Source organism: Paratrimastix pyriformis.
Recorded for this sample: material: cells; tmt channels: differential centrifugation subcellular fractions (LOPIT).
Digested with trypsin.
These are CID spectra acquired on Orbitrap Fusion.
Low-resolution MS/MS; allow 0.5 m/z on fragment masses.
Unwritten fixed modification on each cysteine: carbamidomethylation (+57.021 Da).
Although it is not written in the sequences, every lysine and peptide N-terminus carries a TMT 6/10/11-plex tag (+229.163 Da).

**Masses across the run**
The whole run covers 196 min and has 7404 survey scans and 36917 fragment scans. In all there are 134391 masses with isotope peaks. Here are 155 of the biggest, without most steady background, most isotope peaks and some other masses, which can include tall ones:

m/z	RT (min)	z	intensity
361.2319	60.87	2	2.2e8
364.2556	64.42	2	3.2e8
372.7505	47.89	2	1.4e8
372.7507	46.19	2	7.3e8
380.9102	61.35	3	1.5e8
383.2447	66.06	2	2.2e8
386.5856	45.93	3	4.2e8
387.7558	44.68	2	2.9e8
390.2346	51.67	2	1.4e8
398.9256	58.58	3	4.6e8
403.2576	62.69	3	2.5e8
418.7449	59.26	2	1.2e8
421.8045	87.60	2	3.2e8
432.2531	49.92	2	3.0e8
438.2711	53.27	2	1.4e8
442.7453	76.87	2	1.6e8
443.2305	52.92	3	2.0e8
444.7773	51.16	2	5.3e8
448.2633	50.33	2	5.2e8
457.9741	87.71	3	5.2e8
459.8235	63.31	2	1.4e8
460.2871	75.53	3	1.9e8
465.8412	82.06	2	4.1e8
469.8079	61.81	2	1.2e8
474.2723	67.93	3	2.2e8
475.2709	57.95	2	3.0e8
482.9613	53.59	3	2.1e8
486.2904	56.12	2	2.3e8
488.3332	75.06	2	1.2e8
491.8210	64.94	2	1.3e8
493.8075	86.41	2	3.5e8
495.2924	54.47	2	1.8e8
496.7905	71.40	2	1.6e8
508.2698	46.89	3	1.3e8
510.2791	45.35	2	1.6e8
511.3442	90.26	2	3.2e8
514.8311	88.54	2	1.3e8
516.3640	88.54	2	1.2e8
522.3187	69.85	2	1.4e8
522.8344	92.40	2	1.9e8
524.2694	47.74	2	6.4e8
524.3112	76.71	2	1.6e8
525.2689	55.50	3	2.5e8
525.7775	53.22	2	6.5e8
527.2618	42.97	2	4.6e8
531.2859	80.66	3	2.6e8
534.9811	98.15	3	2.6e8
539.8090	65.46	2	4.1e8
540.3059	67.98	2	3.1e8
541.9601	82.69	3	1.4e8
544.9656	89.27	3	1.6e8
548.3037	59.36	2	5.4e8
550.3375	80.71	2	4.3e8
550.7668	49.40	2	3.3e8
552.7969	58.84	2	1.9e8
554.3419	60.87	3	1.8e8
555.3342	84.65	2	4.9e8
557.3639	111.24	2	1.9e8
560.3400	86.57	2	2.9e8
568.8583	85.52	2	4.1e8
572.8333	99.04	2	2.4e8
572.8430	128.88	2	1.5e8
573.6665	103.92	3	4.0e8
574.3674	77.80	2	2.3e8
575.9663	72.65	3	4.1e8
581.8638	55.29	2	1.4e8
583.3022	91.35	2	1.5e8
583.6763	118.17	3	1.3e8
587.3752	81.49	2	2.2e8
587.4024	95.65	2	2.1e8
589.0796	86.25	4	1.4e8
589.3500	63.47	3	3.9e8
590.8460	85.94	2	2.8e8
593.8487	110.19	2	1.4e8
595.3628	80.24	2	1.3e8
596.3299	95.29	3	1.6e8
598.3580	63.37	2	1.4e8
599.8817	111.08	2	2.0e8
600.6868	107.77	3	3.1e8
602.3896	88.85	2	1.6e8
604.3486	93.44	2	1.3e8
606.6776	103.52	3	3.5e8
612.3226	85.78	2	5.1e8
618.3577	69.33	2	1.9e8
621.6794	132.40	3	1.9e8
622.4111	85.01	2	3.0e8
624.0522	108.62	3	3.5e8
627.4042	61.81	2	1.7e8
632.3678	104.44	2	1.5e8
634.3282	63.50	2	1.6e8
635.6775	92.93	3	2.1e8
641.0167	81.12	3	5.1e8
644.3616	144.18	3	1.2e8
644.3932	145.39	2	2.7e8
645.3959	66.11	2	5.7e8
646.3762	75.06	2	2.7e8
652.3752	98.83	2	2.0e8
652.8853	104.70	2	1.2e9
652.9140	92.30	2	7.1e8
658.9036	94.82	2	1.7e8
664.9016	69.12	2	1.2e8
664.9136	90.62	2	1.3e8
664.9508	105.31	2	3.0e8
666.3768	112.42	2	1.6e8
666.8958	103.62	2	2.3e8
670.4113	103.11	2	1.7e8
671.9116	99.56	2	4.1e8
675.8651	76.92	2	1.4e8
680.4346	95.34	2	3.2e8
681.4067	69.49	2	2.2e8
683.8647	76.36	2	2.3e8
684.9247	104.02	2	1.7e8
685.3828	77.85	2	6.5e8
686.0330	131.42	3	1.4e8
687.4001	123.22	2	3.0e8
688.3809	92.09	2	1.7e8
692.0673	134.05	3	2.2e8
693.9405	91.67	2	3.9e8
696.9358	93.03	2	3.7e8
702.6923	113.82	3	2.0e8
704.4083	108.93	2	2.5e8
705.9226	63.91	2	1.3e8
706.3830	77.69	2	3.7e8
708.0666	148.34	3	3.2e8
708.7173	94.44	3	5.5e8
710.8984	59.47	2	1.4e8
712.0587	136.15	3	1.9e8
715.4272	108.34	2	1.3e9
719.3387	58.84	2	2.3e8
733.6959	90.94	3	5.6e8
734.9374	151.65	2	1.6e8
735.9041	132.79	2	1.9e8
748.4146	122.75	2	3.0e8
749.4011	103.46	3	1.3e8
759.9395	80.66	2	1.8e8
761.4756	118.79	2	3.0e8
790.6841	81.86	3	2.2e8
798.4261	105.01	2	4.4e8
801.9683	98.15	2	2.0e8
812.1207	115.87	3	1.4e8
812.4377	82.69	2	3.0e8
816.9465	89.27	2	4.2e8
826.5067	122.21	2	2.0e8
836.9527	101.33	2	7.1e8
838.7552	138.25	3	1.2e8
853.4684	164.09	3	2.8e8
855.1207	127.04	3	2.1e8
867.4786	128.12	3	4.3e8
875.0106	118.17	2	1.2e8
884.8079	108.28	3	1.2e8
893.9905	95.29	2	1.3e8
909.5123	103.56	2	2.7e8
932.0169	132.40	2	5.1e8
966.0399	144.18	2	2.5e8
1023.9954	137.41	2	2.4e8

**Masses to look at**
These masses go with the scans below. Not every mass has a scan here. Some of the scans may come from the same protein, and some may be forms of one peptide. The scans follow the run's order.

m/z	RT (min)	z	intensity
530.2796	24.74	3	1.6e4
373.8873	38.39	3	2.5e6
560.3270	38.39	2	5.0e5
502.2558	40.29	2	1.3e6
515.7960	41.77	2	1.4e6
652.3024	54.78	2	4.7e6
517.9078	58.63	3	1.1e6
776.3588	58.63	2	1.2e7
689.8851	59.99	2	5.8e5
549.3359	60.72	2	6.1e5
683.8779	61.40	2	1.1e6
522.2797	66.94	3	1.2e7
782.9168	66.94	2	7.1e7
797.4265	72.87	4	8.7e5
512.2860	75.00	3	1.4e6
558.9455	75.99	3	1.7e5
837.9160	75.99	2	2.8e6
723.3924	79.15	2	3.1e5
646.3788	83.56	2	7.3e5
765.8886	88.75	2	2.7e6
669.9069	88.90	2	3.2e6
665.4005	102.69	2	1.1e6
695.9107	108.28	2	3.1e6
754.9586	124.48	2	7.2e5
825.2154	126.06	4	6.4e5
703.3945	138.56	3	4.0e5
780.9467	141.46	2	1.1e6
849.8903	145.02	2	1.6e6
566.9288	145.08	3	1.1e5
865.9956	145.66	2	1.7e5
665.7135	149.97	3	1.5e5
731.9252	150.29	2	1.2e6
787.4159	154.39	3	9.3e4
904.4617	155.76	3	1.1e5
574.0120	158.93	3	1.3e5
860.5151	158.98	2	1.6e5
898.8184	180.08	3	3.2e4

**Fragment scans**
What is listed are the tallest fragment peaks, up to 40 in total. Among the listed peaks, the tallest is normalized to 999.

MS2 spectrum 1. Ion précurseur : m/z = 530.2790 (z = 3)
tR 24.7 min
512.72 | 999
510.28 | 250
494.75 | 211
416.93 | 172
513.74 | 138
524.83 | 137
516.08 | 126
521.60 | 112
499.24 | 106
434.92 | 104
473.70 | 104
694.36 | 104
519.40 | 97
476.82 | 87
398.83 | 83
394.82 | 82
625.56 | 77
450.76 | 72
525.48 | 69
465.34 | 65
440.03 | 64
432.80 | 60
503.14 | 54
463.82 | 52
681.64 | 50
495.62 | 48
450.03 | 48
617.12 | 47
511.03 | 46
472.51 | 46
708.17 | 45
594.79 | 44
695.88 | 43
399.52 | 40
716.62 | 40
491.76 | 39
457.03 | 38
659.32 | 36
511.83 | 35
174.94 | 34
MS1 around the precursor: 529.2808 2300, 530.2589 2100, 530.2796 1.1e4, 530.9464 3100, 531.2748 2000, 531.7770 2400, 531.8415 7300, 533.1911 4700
Proposed sequence: no confident match

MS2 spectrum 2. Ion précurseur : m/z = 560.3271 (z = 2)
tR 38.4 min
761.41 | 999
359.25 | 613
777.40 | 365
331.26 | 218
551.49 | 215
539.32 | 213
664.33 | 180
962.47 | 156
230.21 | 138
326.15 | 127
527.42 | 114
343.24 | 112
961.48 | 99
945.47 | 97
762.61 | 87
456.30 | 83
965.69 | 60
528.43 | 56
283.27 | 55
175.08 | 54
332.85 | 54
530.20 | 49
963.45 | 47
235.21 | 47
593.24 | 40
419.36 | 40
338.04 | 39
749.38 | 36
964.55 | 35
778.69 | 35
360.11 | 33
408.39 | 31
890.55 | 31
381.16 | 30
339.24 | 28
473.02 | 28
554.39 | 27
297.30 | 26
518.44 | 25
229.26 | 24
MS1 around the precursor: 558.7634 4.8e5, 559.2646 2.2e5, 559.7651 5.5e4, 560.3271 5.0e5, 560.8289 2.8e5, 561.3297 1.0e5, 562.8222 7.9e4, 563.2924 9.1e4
Proposed sequence: EPHAIPAR
How sure: almost certain, 99%
Protein: E3 ubiquitin-protein ligase HECTD1 (PAPYR_7289, A0ABQ8UFU3)
Fragment assignments:
761.41  y_7
359.25  b_1
777.40  b_5
331.26  a_1
551.49  prec-H2O++
664.33  y_6 or b_4
326.15  y_3-NH3
527.42  y_5
343.24  y_3
945.47  b_7
762.61  y_7 13C
456.30  y_4 or b_2
175.08  y_1
593.24  b_3
749.38  a_5
360.11  b_1 13C
381.16  y_7++

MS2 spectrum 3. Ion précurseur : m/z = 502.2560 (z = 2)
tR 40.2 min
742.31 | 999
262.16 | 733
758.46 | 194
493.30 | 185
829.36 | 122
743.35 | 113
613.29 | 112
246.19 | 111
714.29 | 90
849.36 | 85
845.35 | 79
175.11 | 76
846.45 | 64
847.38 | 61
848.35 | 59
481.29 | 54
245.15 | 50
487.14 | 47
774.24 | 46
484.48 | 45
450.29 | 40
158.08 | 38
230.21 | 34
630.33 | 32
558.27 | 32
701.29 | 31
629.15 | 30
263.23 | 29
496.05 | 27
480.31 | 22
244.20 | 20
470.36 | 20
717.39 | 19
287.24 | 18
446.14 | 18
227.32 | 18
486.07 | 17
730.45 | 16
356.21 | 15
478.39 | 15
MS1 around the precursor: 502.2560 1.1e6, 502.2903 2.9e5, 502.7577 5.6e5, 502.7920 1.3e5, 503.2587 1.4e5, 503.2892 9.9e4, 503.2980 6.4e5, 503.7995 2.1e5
Proposed sequence: unassigned

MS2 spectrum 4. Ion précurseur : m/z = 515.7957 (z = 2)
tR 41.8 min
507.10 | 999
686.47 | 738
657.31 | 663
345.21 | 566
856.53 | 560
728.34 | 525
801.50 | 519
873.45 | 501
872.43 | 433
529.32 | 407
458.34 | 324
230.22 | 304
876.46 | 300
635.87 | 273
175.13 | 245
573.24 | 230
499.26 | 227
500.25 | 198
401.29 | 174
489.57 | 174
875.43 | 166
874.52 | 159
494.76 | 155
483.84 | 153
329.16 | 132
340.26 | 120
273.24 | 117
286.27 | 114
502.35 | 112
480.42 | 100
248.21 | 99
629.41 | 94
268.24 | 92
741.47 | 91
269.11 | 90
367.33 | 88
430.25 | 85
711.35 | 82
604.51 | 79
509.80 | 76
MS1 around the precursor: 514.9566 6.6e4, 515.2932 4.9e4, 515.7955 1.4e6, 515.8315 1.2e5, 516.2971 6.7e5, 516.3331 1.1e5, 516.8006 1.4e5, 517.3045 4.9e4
Proposed sequence: DLAQAQR
How sure: almost certain, 99%
Protein: E3 ubiquitin-protein ligase HECTD1 (PAPYR_7289, A0ABQ8UFU3)
Fragment assignments:
507.10  prec-H2O++
686.47  y_6
657.31  b_4
345.21  b_1
856.53  b_6
728.34  b_5
529.32  b_3
458.34  b_2
175.13  y_1
573.24  y_5
502.35  y_4
629.41  a_4
430.25  a_2
711.35  b_5-NH3

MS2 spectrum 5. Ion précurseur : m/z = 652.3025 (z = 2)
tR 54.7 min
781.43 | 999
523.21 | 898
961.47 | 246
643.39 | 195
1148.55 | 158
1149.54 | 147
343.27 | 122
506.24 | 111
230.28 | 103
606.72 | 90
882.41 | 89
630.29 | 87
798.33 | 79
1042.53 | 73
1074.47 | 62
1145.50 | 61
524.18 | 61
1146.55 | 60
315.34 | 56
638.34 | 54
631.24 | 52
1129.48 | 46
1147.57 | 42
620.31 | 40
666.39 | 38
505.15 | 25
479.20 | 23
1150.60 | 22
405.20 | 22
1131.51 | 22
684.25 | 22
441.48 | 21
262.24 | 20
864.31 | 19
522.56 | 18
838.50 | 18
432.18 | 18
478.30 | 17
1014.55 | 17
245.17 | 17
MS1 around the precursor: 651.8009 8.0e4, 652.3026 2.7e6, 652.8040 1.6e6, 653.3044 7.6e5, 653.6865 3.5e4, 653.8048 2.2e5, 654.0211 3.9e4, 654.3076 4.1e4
Proposed sequence: LYCDTCSR
How sure: almost certain, 99%
Protein: BRCT domain-containing protein (PAPYR_918, A0ABQ8UT53)
Fragment assignments:
781.43  b_4
523.21  y_4
961.47  y_7
643.39  prec-H2O++
343.27  b_1
506.24  y_4-NH3 or b_2
882.41  b_5
798.33  y_6
1042.53  b_6
524.18  y_4 13C
315.34  a_1
1129.48  b_7
620.31  y_5-H2O
666.39  b_3
505.15  y_4-H2O
405.20  y_3-NH3
262.24  y_2
245.17  y_2-NH3

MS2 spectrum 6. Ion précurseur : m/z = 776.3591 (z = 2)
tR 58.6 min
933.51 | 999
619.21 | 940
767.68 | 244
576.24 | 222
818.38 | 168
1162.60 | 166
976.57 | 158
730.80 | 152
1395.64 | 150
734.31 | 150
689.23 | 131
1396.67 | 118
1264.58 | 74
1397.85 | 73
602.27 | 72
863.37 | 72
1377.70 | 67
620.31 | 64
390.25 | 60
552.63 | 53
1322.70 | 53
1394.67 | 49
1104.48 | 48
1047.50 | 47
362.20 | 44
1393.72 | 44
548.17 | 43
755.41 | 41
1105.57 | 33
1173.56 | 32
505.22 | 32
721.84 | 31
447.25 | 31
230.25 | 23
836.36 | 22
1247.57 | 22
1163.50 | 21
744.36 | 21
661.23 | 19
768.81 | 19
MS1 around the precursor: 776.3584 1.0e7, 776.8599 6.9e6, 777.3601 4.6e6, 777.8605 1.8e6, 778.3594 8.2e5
Proposed sequence: CGEIEDNGCIR
How sure: almost certain, 99%
Protein: Polymer-forming cytoskeletal family protein (PAPYR_5260, A0ABQ8UIC7)
Fragment assignments:
933.51  b_6
619.21  y_5
767.68  prec-H2O++
576.24  b_3
818.38  b_5
1162.60  y_10
976.57  y_8
734.31  y_6
689.23  b_4
1264.58  b_9
602.27  y_5-NH3
863.37  y_7
1377.70  b_10
620.31  y_5 13C
390.25  b_1
1104.48  b_8
1047.50  b_7
362.20  a_1
548.17  a_3
505.22  y_4
447.25  b_2
1247.57  b_9-NH3
1163.50  y_10 13C

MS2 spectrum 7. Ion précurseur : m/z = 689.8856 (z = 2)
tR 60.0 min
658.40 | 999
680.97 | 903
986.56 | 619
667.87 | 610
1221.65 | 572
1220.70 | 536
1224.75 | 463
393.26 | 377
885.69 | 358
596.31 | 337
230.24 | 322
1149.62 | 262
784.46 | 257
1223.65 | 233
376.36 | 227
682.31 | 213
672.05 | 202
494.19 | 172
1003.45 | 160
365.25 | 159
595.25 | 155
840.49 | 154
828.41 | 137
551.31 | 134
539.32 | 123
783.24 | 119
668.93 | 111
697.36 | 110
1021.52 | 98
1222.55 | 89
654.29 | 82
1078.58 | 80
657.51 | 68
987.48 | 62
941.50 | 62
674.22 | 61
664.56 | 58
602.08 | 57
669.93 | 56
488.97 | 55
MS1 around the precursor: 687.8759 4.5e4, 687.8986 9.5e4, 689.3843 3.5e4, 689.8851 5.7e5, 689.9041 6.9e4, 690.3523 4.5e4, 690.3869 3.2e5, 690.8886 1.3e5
Proposed sequence: YTTSTGYK
How sure: almost certain, 99%
Protein: Uncharacterized protein (PAPYR_6931, A0ABQ8UEA1)
Fragment assignments:
680.97  prec-H2O++
986.56  y_7
393.26  b_1
885.69  y_6
596.31  y_3
784.46  y_5
376.36  y_1
682.31  b_4
494.19  b_2
1003.45  b_7
365.25  a_1
595.25  b_3
840.49  b_6
539.32  y_2
783.24  b_5
697.36  y_4
654.29  a_4
987.48  y_7 13C
664.56  b_4-H2O

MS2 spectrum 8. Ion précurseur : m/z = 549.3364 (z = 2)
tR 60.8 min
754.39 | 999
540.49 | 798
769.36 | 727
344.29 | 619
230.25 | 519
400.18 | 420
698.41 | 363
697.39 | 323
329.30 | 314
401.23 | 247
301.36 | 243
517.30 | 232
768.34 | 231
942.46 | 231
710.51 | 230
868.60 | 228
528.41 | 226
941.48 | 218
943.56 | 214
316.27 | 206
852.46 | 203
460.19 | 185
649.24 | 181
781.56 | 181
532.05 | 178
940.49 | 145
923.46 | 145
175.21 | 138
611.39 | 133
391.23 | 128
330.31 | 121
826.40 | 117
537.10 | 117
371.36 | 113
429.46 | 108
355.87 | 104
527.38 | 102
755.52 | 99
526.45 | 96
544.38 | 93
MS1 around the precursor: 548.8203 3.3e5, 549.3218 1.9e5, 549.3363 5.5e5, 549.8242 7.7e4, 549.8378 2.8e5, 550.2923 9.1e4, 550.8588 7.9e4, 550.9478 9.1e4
Proposed sequence: NPIGVAAAR
How sure: almost certain, 99%
Protein: NOD3 protein (PAPYR_2467, A0ABQ8UTZ5)
Fragment assignments:
754.39  y_8
540.49  prec-H2O++
344.29  b_1
329.30  y_7++
710.51  b_5
316.27  a_1
852.46  b_7
781.56  b_6
923.46  b_8
175.21  y_1
611.39  b_4
527.38  y_6-NH3
755.52  y_8 13C
526.45  a_3
544.38  y_6

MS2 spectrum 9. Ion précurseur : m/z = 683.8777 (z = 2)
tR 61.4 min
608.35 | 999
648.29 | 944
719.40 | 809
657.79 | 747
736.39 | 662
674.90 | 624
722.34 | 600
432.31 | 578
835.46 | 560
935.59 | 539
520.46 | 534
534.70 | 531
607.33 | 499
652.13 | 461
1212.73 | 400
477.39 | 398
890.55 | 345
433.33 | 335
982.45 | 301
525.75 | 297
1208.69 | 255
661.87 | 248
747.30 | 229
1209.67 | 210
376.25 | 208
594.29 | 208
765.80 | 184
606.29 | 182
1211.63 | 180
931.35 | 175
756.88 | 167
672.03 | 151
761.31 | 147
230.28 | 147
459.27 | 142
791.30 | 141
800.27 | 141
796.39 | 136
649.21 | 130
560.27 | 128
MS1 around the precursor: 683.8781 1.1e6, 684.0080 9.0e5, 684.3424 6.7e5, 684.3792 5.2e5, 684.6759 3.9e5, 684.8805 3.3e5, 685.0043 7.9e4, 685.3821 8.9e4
Proposed sequence: SDTDLETK
How sure: almost certain, 99%
Protein: Multidrug resistance-associated protein (PAPYR_4396, A0ABQ8UQM7)
Fragment assignments:
648.29  b_4
719.40  y_4
674.90  prec-H2O++
432.31  b_2
935.59  y_6
477.39  y_2
890.55  b_6
525.75  y_7++
376.25  y_1
606.29  y_3
761.31  b_5
459.27  y_2-H2O or y_6-H2O++
649.21  b_4 13C

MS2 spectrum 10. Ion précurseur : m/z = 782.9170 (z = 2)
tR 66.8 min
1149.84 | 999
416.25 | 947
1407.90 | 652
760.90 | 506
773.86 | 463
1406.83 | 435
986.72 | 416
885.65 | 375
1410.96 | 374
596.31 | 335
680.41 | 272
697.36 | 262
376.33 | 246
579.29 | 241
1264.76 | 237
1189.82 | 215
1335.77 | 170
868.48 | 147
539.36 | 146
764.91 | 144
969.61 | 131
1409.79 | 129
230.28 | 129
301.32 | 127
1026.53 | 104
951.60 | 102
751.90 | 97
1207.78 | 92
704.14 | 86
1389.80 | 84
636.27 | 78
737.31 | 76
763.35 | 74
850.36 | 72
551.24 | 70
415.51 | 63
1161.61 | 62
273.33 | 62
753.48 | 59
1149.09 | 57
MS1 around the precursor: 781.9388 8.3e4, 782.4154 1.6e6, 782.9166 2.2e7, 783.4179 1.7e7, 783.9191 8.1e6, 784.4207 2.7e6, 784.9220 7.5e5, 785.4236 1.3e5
Against scan 7, this peptide measures about 186.06 Da heavier. The peaks in common include that scan's y_1, y_2, y_3, y_4, y_6 and y_7. Moved by the same mass: that scan's b_1 to 579.29 (b_3 here), b_2 to 680.41 (b_4 here), b_4 to 868.48 (b_6 here), b_5 to 969.61 (b_7 here), b_6 to 1026.53 (b_8 here).
Proposed sequence: ADYTTSTGYK
How sure: almost certain, 99%
Protein: Uncharacterized protein (PAPYR_6931, A0ABQ8UEA1)
Fragment assignments:
1149.84  y_8
416.25  b_2
773.86  prec-H2O++
986.72  y_7
885.65  y_6
596.31  y_3
680.41  b_4
697.36  y_4
376.33  y_1
579.29  b_3
1264.76  y_9
1189.82  b_9
868.48  b_6
539.36  y_2
969.61  b_7
301.32  b_1
1026.53  b_8
951.60  b_7-H2O
763.35  b_5-H2O
850.36  b_6-H2O
551.24  a_3
1161.61  a_9
273.33  a_1
753.48  a_5

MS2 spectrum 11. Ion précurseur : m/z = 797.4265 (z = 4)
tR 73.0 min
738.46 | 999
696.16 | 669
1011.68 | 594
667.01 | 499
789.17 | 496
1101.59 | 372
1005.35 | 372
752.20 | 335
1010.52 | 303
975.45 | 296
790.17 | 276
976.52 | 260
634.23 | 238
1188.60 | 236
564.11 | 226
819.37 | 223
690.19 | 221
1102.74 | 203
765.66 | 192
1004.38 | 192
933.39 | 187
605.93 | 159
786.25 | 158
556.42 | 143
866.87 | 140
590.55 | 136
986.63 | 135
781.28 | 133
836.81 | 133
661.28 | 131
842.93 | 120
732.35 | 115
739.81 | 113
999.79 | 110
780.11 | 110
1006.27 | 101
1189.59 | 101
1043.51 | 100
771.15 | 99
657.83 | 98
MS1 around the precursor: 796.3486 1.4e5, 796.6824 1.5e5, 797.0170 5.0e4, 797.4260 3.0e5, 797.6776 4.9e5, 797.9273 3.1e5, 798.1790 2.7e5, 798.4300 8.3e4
Proposed sequence: DAEEDADKKPLVSPAGGSAATGAADR
How sure: almost certain, 99%
Protein: Uncharacterized protein (PAPYR_4785, A0ABQ8UJ49)
Fragment assignments:
738.46  y_19+++
696.16  b_13+++
667.01  b_8++
789.17  b_5
1101.59  y_13
752.20  b_15+++
975.45  b_7
790.17  b_5 13C
1188.60  y_14
819.37  y_9
1102.74  y_13 13C
1004.38  y_12
933.39  y_11
661.28  y_7
842.93  b_19+++
732.35  y_8
1189.59  y_14 13C
1043.51  b_13++

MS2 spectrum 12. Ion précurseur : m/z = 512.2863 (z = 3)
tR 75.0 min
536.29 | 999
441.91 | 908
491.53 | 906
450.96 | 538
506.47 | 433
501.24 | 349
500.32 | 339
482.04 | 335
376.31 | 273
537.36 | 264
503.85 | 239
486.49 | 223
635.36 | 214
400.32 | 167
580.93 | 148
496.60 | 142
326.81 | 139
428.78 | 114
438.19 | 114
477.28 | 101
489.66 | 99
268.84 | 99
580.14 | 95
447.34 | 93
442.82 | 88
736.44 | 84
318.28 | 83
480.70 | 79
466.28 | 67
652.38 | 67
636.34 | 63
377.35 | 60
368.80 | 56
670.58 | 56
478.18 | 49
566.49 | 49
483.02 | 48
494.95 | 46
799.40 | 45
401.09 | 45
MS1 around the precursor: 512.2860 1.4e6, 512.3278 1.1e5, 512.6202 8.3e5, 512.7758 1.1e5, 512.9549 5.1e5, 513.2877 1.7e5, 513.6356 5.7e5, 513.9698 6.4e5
Proposed sequence: AHVDFTVCK
How sure: almost certain, 99%
Protein: Uncharacterized protein (PAPYR_6931, A0ABQ8UEA1)
Fragment assignments:
536.29  y_2
441.91  b_6-H2O++ or y_5++
450.96  b_6++
506.47  prec-H2O+++
376.31  y_1
635.36  y_3
400.32  b_5++
326.81  b_4++
438.19  b_2
268.84  y_2++
580.14  b_8++
736.44  y_4
652.38  b_4
636.34  y_3 13C
377.35  y_1 13C
368.80  y_4++
799.40  b_5

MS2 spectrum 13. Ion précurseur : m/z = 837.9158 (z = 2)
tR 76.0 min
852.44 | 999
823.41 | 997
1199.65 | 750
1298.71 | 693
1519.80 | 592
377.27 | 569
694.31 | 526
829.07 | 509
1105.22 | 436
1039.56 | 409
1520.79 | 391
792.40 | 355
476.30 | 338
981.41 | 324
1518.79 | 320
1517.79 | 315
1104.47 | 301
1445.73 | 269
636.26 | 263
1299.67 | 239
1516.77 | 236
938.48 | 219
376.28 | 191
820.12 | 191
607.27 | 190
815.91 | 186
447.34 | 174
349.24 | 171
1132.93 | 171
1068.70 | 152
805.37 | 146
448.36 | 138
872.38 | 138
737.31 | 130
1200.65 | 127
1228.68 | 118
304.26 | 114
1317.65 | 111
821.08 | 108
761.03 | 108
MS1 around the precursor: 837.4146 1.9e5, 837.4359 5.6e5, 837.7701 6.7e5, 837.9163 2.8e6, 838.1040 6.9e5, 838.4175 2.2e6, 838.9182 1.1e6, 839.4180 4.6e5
Proposed sequence: FVCTDESCAK
How sure: almost certain, 99%
Protein: Zinc finger protein (PAPYR_7036, A0ABQ8UDX1)
Fragment assignments:
852.44  b_5
823.41  y_5
1199.65  y_8
1298.71  y_9
377.27  b_1
694.31  y_4
829.07  prec-H2O++
1039.56  y_7
476.30  b_2
981.41  b_6
636.26  b_3
938.48  y_6
376.28  y_1
607.27  y_3
447.34  y_2
349.24  a_1
1068.70  b_7
805.37  y_5-H2O
737.31  b_4
1200.65  y_8 13C
1228.68  b_8

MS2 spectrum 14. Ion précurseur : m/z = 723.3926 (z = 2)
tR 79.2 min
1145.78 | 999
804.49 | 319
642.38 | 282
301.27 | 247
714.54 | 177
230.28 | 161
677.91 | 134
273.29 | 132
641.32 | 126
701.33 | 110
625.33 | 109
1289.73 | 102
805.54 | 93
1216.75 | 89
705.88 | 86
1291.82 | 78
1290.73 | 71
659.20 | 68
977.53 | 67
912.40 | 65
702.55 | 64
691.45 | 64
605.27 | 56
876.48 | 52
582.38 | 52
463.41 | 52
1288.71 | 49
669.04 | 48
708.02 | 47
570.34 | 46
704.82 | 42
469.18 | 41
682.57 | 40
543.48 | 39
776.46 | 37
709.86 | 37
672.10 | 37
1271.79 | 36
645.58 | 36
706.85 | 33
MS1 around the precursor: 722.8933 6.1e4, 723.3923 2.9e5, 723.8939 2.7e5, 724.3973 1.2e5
Proposed sequence: APATAYPPCLR
How sure: almost certain, 99%
Protein: Exportin-1/Importin-beta-like domain-containing protein (PAPYR_7513, A0ABQ8UFC4)
Fragment assignments:
1145.78  y_10
804.49  b_6
642.38  y_5
301.27  b_1
714.54  prec-H2O++
273.29  a_1
641.32  b_5
625.33  y_5-NH3
977.53  y_8
876.48  y_7
570.34  b_4
776.46  a_6
1271.79  b_10

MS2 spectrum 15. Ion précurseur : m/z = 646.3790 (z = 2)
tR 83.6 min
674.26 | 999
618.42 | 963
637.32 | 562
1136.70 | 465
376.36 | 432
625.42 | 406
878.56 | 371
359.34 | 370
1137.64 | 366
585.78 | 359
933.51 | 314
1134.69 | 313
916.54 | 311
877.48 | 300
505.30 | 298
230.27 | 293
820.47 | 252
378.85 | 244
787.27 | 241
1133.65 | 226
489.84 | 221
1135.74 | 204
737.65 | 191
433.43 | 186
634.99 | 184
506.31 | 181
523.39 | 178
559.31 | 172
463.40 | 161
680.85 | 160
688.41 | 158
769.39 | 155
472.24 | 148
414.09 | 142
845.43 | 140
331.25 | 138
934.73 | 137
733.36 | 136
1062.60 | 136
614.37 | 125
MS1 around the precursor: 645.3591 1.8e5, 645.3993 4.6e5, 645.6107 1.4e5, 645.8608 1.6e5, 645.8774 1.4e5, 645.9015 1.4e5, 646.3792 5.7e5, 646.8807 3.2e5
Proposed sequence: ELSDLEK
How sure: highly likely, 95%
Protein: UBC core domain-containing protein (PAPYR_4669, A0ABQ8UKN0)
Fragment assignments:
674.26  b_4
618.42  y_3
637.32  prec-H2O++
376.36  y_1
359.34  b_1
933.51  y_6
916.54  b_6
505.30  y_2
820.47  y_5
787.27  b_5
559.31  b_3
769.39  b_5-H2O
472.24  b_2
331.25  a_1
733.36  y_4

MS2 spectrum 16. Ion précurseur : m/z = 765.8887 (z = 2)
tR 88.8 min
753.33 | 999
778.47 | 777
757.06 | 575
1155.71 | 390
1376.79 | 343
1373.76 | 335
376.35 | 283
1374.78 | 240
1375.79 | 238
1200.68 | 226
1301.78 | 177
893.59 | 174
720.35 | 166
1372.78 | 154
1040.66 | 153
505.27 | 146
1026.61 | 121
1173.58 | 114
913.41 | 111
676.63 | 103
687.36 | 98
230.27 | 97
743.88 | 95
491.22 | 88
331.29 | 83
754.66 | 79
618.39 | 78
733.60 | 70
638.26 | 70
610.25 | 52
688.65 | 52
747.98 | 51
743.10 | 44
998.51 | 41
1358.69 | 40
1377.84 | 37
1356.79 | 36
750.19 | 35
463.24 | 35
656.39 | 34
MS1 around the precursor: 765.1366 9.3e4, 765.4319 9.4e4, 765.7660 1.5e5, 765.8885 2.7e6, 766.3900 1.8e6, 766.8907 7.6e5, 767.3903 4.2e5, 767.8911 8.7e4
Proposed sequence: TCFDCLEK
How sure: almost certain, 99%
Protein: Arf GTPase activating protein (PAPYR_2276, A0ABQ8UPZ7)
Fragment assignments:
753.33  b_4
778.47  y_4
757.06  prec-H2O++
1155.71  b_7
376.35  y_1
1200.68  y_7
893.59  y_5
1040.66  y_6
505.27  y_2
1026.61  b_6
913.41  b_5
491.22  b_2
331.29  b_1
618.39  y_3
638.26  b_3
610.25  a_3
998.51  a_6
463.24  a_2

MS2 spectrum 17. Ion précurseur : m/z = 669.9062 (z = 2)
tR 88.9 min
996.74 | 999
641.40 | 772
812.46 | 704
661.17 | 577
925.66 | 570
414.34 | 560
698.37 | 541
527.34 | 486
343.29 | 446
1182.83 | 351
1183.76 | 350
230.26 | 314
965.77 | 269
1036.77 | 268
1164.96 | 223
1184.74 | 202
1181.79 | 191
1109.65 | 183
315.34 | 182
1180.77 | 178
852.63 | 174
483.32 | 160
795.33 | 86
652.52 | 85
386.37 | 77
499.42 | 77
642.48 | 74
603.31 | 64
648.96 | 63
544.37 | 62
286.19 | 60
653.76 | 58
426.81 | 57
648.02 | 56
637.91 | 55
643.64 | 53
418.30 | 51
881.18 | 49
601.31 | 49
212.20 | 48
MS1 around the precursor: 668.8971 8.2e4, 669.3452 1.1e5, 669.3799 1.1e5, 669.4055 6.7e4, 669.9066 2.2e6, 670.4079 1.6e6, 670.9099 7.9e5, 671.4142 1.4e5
Proposed sequence: LAINPNLAQR
How sure: almost certain, 99%
Protein: Nitroreductase family protein (PAPYR_8717, A0ABQ8UFL9)
Fragment assignments:
996.74  y_9
641.40  b_4
812.46  y_7
661.17  prec-H2O++
925.66  y_8
414.34  b_2
698.37  y_6
527.34  b_3
343.29  b_1
965.77  b_7
1036.77  b_8
1164.96  b_9
315.34  a_1
852.63  b_6
386.37  a_2
499.42  a_3
642.48  b_4 13C
286.19  y_2-NH3
601.31  y_5

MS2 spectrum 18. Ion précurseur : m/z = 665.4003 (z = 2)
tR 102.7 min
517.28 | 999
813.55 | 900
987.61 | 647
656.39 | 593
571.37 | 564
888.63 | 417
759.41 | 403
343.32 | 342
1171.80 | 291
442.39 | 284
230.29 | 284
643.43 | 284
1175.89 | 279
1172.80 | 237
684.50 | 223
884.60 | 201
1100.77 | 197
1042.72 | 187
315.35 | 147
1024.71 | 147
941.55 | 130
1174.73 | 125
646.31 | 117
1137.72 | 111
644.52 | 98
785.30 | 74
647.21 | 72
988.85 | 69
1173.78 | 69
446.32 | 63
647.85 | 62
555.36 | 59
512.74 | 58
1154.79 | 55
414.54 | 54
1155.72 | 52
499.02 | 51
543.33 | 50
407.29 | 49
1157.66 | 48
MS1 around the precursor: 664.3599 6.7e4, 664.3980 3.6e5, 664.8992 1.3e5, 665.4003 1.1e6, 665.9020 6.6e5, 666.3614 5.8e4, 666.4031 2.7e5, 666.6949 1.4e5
Proposed sequence: LVELEAGTIR
How sure: almost certain, 99%
Protein: Multidrug resistance-associated protein (PAPYR_4396, A0ABQ8UQM7)
Fragment assignments:
517.28  y_5
813.55  b_5
987.61  y_9
656.39  prec-H2O++
571.37  b_3
888.63  y_8
759.41  y_7
343.32  b_1
442.39  b_2
684.50  b_4
884.60  b_6
1042.72  b_8
315.35  a_1
1024.71  b_8-H2O
941.55  b_7
646.31  y_6
1137.72  b_9-H2O
446.32  y_4
414.54  a_2
1155.72  b_9
543.33  a_3

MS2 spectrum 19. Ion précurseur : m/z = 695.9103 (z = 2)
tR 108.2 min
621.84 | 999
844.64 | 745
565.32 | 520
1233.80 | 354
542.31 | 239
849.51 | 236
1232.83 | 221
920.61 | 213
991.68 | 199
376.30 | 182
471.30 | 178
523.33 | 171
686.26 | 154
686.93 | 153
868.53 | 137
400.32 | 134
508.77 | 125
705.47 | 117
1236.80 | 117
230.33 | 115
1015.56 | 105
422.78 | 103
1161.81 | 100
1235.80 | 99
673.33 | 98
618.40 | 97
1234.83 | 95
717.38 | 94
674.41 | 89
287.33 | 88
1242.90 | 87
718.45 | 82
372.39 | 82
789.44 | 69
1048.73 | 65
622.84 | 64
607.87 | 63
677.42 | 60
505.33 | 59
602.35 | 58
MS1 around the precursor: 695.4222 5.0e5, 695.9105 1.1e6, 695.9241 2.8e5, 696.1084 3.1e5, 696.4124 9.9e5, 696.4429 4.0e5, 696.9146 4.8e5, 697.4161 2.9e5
Proposed sequence: GLAAYYFK
How sure: almost certain, 99%
Protein: Uncharacterized protein (PAPYR_6931, A0ABQ8UEA1)
Fragment assignments:
542.31  b_4
849.51  y_4
920.61  y_5
991.68  y_6
376.30  y_1
471.30  b_3
523.33  y_2
686.93  prec-H2O++
868.53  b_6
400.32  b_2
705.47  b_5
1015.56  b_7
287.33  b_1
372.39  a_2
677.42  a_5
505.33  y_2-H2O

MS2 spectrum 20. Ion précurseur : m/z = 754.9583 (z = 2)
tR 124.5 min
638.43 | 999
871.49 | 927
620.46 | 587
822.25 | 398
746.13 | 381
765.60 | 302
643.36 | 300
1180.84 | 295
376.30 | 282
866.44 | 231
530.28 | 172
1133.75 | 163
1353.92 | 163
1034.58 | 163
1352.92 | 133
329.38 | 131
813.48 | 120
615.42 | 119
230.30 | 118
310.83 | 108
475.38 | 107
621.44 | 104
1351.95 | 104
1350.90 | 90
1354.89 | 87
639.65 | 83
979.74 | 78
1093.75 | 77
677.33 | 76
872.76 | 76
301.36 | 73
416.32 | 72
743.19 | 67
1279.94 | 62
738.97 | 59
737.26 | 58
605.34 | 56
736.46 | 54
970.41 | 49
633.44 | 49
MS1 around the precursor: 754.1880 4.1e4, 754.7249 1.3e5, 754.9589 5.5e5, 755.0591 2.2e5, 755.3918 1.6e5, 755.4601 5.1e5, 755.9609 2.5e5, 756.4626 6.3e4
Proposed sequence: VSNILDYVK
How sure: almost certain, 99%
Protein: UBC core domain-containing protein (PAPYR_4669, A0ABQ8UKN0)
Fragment assignments:
638.43  y_3
871.49  b_6
620.46  y_3-H2O
746.13  prec-H2O++
643.36  b_4
1180.84  y_8
376.30  y_1
866.44  y_5
530.28  b_3
1133.75  b_8
1034.58  b_7
329.38  b_1
615.42  a_4
475.38  y_2
979.74  y_6
1093.75  y_7
301.36  a_1
416.32  b_2
736.46  y_4-NH3

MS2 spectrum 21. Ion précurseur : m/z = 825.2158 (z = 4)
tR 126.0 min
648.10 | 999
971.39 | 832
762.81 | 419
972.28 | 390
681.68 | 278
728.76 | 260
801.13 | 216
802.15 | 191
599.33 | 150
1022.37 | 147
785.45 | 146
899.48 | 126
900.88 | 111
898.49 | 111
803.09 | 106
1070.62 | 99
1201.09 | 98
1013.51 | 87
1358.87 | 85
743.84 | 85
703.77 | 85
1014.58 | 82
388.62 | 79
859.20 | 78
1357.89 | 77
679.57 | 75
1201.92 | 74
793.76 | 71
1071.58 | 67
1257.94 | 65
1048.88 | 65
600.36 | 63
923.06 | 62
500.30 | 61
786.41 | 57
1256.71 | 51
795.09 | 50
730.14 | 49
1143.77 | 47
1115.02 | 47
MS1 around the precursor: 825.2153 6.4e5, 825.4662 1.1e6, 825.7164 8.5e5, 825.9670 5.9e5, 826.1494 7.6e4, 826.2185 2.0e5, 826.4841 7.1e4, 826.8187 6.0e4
Proposed sequence: AAQVWLN[Deamidated]GWTPQIFPKPEAGDRK
How sure: more likely than not, 80%
Protein: Arf GTPase activating protein (PAPYR_2276, A0ABQ8UPZ7), if the peptide is right
Fragment assignments:
648.10  y_13+++
971.39  y_13++
762.81  y_16+++
681.68  y_14+++
728.76  y_9++
801.13  y_17+++
599.33  b_4
785.45  b_5
900.88  y_19+++
898.49  b_6
1070.62  b_8
1201.09  y_17++
1013.51  b_7
1358.87  y_8
743.84  y_15+++
1357.89  b_10
1071.58  b_8 13C
600.36  b_4 13C
500.30  b_3
786.41  b_5 13C
1256.71  b_9

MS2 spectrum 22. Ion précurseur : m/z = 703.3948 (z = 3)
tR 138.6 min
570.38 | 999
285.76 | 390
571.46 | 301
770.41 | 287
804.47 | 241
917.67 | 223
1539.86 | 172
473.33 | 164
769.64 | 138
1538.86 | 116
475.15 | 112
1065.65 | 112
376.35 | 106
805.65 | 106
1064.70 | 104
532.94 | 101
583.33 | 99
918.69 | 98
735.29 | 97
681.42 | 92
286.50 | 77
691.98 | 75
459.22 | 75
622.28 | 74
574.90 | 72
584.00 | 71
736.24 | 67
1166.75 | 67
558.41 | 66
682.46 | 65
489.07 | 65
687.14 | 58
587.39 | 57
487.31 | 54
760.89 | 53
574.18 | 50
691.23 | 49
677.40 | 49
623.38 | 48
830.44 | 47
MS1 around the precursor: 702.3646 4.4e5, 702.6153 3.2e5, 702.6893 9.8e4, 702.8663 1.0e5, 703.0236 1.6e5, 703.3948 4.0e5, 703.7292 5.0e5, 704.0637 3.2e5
Proposed sequence: TGVAFVLFTDEEPPK
How sure: almost certain, 99%
Protein: Uncharacterized protein (PAPYR_7185, A0ABQ8UF43)
Fragment assignments:
570.38  y_3
285.76  y_3++
571.46  y_3 13C
804.47  b_6
917.67  b_7
473.33  y_2
1538.86  b_12
376.35  y_1
805.65  b_6 13C
1064.70  b_8
532.94  b_8++
583.33  b_9++
918.69  b_7 13C
681.42  y_4-H2O
558.41  b_4
587.39  y_8-H2O++
487.31  b_3
760.89  b_12-H2O++
677.40  a_5

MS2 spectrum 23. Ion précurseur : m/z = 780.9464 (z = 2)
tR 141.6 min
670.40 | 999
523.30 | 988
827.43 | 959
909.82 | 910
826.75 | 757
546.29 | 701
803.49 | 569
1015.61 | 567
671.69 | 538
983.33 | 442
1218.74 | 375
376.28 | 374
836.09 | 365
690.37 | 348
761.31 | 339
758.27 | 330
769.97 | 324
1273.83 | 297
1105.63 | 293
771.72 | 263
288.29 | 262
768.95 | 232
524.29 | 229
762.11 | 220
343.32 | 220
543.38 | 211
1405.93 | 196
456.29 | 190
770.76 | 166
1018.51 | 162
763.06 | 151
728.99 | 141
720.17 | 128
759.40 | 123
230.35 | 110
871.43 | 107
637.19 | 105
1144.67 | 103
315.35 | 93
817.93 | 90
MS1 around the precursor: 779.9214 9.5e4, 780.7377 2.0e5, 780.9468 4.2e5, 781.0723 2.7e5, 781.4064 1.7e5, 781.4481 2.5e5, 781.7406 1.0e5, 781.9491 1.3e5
Proposed sequence: LLSFIPDEELR
How sure: almost certain, 99%
Protein: DNA primase (PAPYR_3959, A0ABQ8UPD4)
Fragment assignments:
546.29  y_4
803.49  b_5
1015.61  b_7
1218.74  y_10
690.37  b_4
758.27  y_6
1273.83  b_9
1105.63  y_9
771.72  prec-H2O++
288.29  y_2
343.32  b_1
543.38  b_3
456.29  b_2
1018.51  y_8
759.40  y_6 13C
871.43  y_7
1144.67  b_8
315.35  a_1

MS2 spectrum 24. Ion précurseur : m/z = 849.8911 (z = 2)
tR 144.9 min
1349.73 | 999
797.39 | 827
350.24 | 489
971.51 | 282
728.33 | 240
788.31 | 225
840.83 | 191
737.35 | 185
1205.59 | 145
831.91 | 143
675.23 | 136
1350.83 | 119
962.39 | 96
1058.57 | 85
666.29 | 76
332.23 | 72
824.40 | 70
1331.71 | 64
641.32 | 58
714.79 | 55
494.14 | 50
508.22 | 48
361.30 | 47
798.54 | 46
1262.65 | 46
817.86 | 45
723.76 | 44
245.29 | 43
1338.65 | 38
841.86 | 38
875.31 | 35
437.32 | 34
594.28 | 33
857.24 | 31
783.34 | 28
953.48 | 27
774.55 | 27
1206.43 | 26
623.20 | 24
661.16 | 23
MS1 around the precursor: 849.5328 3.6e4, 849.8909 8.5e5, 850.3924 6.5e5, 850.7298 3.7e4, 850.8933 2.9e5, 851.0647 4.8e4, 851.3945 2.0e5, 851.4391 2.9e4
Proposed sequence: MFGTASFSM[Oxidation]GSPFS
How sure: almost certain, 99%
Protein: Uncharacterized protein (PAPYR_6931, A0ABQ8UEA1)
Fragment assignments:
1349.73  b_11
350.24  y_3
971.51  b_7
728.33  y_7
840.83  prec-H2O++
737.35  b_5
1205.59  b_9
1350.83  b_11 13C
962.39  y_9
1058.57  b_8
666.29  b_4
332.23  y_3-H2O
824.40  b_6
1331.71  b_11-H2O
641.32  y_6
494.14  y_5
508.22  b_2
361.30  b_1
1262.65  b_10
1338.65  y_13
875.31  y_8
437.32  y_4
953.48  b_7-H2O
1206.43  b_9 13C
623.20  y_6-H2O

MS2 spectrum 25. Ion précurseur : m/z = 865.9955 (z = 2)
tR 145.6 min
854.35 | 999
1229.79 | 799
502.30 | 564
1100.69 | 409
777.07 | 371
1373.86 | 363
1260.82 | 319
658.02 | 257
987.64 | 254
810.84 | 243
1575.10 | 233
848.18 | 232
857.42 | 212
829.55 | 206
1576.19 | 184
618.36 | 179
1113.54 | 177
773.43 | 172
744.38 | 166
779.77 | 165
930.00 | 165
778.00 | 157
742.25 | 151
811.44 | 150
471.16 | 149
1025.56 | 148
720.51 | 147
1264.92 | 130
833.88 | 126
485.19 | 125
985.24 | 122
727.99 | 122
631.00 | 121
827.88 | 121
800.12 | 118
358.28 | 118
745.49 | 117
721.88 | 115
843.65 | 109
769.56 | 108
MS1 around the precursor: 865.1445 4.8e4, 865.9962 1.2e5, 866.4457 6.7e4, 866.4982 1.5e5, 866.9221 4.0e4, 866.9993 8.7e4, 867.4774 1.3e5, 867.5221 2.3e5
Proposed sequence: QLFQQLLEPMVR
How sure: almost certain, 99%
Protein: Exportin-1/Importin-beta-like domain-containing protein (PAPYR_7513, A0ABQ8UFC4)
Fragment assignments:
1229.79  b_8
502.30  y_4
1100.69  b_7
1373.86  y_11
1260.82  y_10
987.64  b_6
618.36  b_3
1113.54  y_9
744.38  y_6
471.16  b_2
485.19  y_4-NH3
631.00  y_10++
358.28  b_1

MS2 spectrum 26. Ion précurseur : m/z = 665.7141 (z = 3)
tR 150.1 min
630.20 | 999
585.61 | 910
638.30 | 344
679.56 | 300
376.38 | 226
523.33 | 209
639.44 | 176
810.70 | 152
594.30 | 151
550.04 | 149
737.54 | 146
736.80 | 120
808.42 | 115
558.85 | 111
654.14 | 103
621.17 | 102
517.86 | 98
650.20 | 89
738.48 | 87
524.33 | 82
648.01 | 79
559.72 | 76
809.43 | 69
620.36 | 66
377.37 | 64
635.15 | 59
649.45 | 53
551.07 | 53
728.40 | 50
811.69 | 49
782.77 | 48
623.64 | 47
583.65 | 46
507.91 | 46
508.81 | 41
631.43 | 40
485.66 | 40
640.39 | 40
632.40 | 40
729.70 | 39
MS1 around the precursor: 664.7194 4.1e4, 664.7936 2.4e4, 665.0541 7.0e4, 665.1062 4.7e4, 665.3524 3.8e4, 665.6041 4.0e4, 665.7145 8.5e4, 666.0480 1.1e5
Proposed sequence: ILLMDEATAAVDFK
How sure: highly likely, 90%
Protein: Multidrug resistance-associated protein (PAPYR_4396, A0ABQ8UQM7)
Fragment assignments:
630.20  b_10++
585.61  b_9-H2O++
638.30  y_3
679.56  b_11++
376.38  y_1
523.33  y_2
639.44  y_3 13C
810.70  b_13++
594.30  b_9++
550.04  b_8-H2O++
737.54  y_4
736.80  b_12++
808.42  y_5
558.85  b_8++
738.48  y_4 13C
524.33  y_2 13C
809.43  y_5 13C
620.36  y_3-H2O
377.37  y_1 13C

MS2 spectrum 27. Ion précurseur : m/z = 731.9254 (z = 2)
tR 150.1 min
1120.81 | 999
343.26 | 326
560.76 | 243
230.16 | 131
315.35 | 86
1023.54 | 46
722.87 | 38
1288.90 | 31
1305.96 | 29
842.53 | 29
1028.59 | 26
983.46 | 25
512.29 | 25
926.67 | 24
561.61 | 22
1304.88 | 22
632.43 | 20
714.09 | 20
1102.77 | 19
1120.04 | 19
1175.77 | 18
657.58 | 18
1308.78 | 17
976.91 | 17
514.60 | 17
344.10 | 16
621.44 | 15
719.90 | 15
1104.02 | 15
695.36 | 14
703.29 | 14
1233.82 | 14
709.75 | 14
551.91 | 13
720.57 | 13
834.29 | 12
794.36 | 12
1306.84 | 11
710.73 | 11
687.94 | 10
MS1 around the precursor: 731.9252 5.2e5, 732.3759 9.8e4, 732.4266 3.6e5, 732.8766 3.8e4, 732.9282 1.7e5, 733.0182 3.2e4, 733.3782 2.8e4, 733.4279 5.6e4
Proposed sequence: LPPGTFWFLR
How sure: almost certain, 99%
Protein: CDP-diacylglycerol--inositol 3-phosphatidyltransferase (PAPYR_1205, A0ABQ8USD7)
Fragment assignments:
1120.81  y_9
343.26  b_1
560.76  y_9++
315.35  a_1
1023.54  y_8
722.87  prec-H2O++
1288.90  b_9
842.53  b_6
1028.59  b_7
512.29  y_8++
926.67  y_7
621.44  y_4

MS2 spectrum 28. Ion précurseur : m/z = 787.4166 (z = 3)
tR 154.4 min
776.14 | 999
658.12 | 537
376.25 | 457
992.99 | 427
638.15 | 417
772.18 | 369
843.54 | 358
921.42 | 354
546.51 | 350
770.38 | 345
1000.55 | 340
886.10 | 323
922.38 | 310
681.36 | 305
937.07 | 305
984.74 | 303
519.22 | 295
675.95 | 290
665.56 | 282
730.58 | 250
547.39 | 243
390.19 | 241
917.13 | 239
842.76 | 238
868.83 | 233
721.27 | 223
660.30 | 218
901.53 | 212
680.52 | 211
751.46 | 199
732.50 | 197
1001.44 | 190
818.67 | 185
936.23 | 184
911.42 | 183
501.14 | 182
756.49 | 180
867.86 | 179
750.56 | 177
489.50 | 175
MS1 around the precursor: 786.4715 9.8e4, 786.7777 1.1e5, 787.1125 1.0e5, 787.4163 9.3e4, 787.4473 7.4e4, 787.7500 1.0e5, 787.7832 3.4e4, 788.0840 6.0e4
Proposed sequence: TLTDQLVQWDLDLAESQR
How sure: more likely than not, 70%
Protein: E3 ubiquitin-protein ligase HECTD1 (PAPYR_7289, A0ABQ8UFU3), if the peptide is right
Fragment assignments:
658.12  b_9++
772.18  b_11++
921.42  b_14++
770.38  b_5-H2O
1000.55  b_7
886.10  b_13++
519.22  y_4
730.58  y_12++
390.19  y_3
660.30  b_4
901.53  b_6
1001.44  b_7 13C
501.14  y_4-H2O or b_7++

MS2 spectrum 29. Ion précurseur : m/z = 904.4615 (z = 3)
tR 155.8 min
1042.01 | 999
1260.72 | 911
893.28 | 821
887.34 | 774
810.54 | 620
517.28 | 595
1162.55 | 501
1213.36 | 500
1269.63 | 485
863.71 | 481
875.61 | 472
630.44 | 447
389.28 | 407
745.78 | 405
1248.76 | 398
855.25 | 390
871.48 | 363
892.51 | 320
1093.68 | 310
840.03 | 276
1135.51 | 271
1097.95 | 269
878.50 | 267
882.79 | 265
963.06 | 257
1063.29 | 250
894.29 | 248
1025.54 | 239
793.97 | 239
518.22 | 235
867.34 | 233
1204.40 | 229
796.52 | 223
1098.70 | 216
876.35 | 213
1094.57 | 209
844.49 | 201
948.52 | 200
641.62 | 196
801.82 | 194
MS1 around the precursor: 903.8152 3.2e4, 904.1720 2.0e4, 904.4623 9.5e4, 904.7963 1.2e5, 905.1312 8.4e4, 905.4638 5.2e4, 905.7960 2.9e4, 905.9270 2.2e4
Proposed sequence: GSPFSSTLELNQQMSNMLQTLR
How sure: highly likely, 90%
Protein: Uncharacterized protein (PAPYR_6931, A0ABQ8UEA1)
Fragment assignments:
893.28  b_7
517.28  y_4
1162.55  b_19++
1213.36  y_21++
1269.63  b_21++
875.61  y_7 or b_14++
630.44  y_5
389.28  y_3
745.78  b_12++
1248.76  b_10
1093.68  y_9
1135.51  b_9
1097.95  b_18++
894.29  b_7 13C
518.22  y_4 13C
1094.57  y_9 13C
844.49  y_14-H2O++

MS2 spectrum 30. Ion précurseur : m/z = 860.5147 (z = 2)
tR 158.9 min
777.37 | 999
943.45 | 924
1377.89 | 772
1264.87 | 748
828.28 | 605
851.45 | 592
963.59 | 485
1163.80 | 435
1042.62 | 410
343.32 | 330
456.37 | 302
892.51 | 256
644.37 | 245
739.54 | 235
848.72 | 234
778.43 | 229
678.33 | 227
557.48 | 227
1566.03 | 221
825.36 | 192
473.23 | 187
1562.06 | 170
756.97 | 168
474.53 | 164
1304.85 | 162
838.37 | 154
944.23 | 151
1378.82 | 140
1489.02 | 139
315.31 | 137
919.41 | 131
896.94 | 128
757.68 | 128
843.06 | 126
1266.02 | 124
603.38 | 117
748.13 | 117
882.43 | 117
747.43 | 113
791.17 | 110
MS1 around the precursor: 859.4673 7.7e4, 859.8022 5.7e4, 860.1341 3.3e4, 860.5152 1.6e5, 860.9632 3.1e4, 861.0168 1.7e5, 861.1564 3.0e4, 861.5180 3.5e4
Proposed sequence: ILTSLADVYVAIGR
How sure: almost certain, 99%
Protein: Multidrug resistance-associated protein (PAPYR_4396, A0ABQ8UQM7)
Fragment assignments:
777.37  y_7
943.45  b_7
1377.89  y_13
1264.87  y_12
828.28  b_6
851.45  prec-H2O++
963.59  y_9
1163.80  y_11
1042.62  b_8
343.32  b_1
456.37  b_2
892.51  y_8
644.37  b_4
739.54  b_5-H2O
778.43  y_7 13C
678.33  y_6
557.48  b_3
1304.85  b_10
1378.82  y_13 13C
1489.02  b_12
315.31  a_1
757.68  b_5
1266.02  y_12 13C

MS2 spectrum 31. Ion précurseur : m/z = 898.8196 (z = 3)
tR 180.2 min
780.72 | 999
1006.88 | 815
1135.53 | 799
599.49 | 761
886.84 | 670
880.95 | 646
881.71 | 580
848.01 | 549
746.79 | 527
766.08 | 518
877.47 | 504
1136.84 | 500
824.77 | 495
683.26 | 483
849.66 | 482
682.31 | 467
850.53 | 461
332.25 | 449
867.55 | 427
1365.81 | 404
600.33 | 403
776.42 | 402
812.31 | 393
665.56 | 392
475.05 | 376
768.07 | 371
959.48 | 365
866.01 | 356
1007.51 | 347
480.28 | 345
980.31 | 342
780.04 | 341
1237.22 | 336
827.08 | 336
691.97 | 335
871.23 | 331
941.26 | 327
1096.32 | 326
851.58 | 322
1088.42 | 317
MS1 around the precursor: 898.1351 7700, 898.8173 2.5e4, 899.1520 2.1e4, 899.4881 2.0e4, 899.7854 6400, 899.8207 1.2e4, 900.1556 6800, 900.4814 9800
Proposed sequence: LFIQEVLSGIETPENIYLACR
How sure: highly likely, 90%
Protein: Uncharacterized protein (PAPYR_10727, A0ABQ8U5C0)
Fragment assignments:
780.72  b_12++
1006.88  b_16++
1135.53  y_9
683.26  y_11++
682.31  y_5
1365.81  y_11
812.31  y_14++
665.56  b_10++
959.48  b_6
1088.42  b_17++

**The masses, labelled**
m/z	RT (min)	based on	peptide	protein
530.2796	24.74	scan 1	unknown	-
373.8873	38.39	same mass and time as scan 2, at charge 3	EPHAIPAR	E3 ubiquitin-protein ligase HECTD1 (A0ABQ8UFU3)
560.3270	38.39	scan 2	EPHAIPAR	E3 ubiquitin-protein ligase HECTD1 (A0ABQ8UFU3)
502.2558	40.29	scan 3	unknown	-
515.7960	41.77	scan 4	DLAQAQR	E3 ubiquitin-protein ligase HECTD1 (A0ABQ8UFU3)
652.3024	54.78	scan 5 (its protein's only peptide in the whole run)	LYCDTCSR	BRCT domain-containing protein (A0ABQ8UT53) (rests on one peptide)
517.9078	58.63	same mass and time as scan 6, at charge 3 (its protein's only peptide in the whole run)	CGEIEDNGCIR	Polymer-forming cytoskeletal family protein (A0ABQ8UIC7) (rests on one peptide)
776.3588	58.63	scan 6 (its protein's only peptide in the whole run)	CGEIEDNGCIR	Polymer-forming cytoskeletal family protein (A0ABQ8UIC7) (rests on one peptide)
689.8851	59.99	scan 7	YTTSTGYK	Uncharacterized protein (A0ABQ8UEA1)
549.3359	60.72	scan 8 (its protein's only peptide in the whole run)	NPIGVAAAR	NOD3 protein (A0ABQ8UTZ5) (rests on one peptide)
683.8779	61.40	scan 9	SDTDLETK	Multidrug resistance-associated protein (A0ABQ8UQM7)
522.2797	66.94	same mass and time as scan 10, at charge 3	ADYTTSTGYK	Uncharacterized protein (A0ABQ8UEA1)
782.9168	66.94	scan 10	ADYTTSTGYK	Uncharacterized protein (A0ABQ8UEA1)
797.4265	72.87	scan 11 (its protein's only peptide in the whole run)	DAEEDADKKPLVSPAGGSAATGAADR	Uncharacterized protein (A0ABQ8UJ49) (rests on one peptide)
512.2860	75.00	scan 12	AHVDFTVCK	Uncharacterized protein (A0ABQ8UEA1)
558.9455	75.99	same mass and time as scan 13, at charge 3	FVCTDESCAK	Zinc finger protein (A0ABQ8UDX1)
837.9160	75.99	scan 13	FVCTDESCAK	Zinc finger protein (A0ABQ8UDX1)
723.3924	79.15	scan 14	APATAYPPCLR	Exportin-1/Importin-beta-like domain-containing protein (A0ABQ8UFC4)
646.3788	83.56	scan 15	ELSDLEK	UBC core domain-containing protein (A0ABQ8UKN0)
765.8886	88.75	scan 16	TCFDCLEK	Arf GTPase activating protein (A0ABQ8UPZ7)
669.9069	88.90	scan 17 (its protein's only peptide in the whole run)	LAINPNLAQR	Nitroreductase family protein (A0ABQ8UFL9) (rests on one peptide)
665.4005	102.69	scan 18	LVELEAGTIR	Multidrug resistance-associated protein (A0ABQ8UQM7)
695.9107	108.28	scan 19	GLAAYYFK	Uncharacterized protein (A0ABQ8UEA1)
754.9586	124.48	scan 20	VSNILDYVK	UBC core domain-containing protein (A0ABQ8UKN0)
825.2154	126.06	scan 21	AAQVWLN[Deamidated]GWTPQIFPKPEAGDRK (uncertain)	Arf GTPase activating protein (A0ABQ8UPZ7), if the peptide is right
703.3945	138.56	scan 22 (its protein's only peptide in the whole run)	TGVAFVLFTDEEPPK	Uncharacterized protein (A0ABQ8UF43) (rests on one peptide)
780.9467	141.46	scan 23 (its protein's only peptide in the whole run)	LLSFIPDEELR	DNA primase (A0ABQ8UPD4) (rests on one peptide)
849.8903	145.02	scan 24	MFGTASFSM[Oxidation]GSPFS	Uncharacterized protein (A0ABQ8UEA1)
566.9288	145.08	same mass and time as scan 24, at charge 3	MFGTASFSM[Oxidation]GSPFS	Uncharacterized protein (A0ABQ8UEA1)
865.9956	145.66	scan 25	QLFQQLLEPMVR	Exportin-1/Importin-beta-like domain-containing protein (A0ABQ8UFC4)
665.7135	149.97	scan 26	ILLMDEATAAVDFK	Multidrug resistance-associated protein (A0ABQ8UQM7)
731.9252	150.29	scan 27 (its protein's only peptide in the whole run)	LPPGTFWFLR	CDP-diacylglycerol--inositol 3-phosphatidyltransferase (A0ABQ8USD7) (rests on one peptide)
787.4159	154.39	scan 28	TLTDQLVQWDLDLAESQR (uncertain)	E3 ubiquitin-protein ligase HECTD1 (A0ABQ8UFU3), if the peptide is right
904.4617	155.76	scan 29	GSPFSSTLELNQQMSNMLQTLR	Uncharacterized protein (A0ABQ8UEA1)
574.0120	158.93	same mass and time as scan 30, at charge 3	ILTSLADVYVAIGR	Multidrug resistance-associated protein (A0ABQ8UQM7)
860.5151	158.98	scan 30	ILTSLADVYVAIGR	Multidrug resistance-associated protein (A0ABQ8UQM7)
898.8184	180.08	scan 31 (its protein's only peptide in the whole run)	LFIQEVLSGIETPENIYLACR	Uncharacterized protein (A0ABQ8U5C0) (rests on one peptide)

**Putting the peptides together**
- Scans 2 and 4: 2 peptides of E3 ubiquitin-protein ligase HECTD1 (PAPYR_7289, A0ABQ8UFU3). These scans cover residues 269-275 and 638-645 of its 698 residues. Scan 28 may belong here too.
- Scans 7, 10, 12, 19, 24 and 29: 6 peptides of Uncharacterized protein (PAPYR_6931, A0ABQ8UEA1). These scans cover residues 42-50, 83-90, 205-235 and 247-256 of its 289 residues.
- Scans 9, 18, 26 and 30: 4 peptides of Multidrug resistance-associated protein (PAPYR_4396, A0ABQ8UQM7). These scans cover residues 360-373, 1180-1187, 1271-1280 and 1378-1391 of its 1485 residues.
- Scans 14 and 25: 2 peptides of Exportin-1/Importin-beta-like domain-containing protein (PAPYR_7513, A0ABQ8UFC4). These scans cover residues 817-827 and 906-917 of its 1301 residues.
- Scans 15 and 20: 2 peptides of UBC core domain-containing protein (PAPYR_4669, A0ABQ8UKN0). These scans cover residues 13-19 and 113-121 of its 231 residues.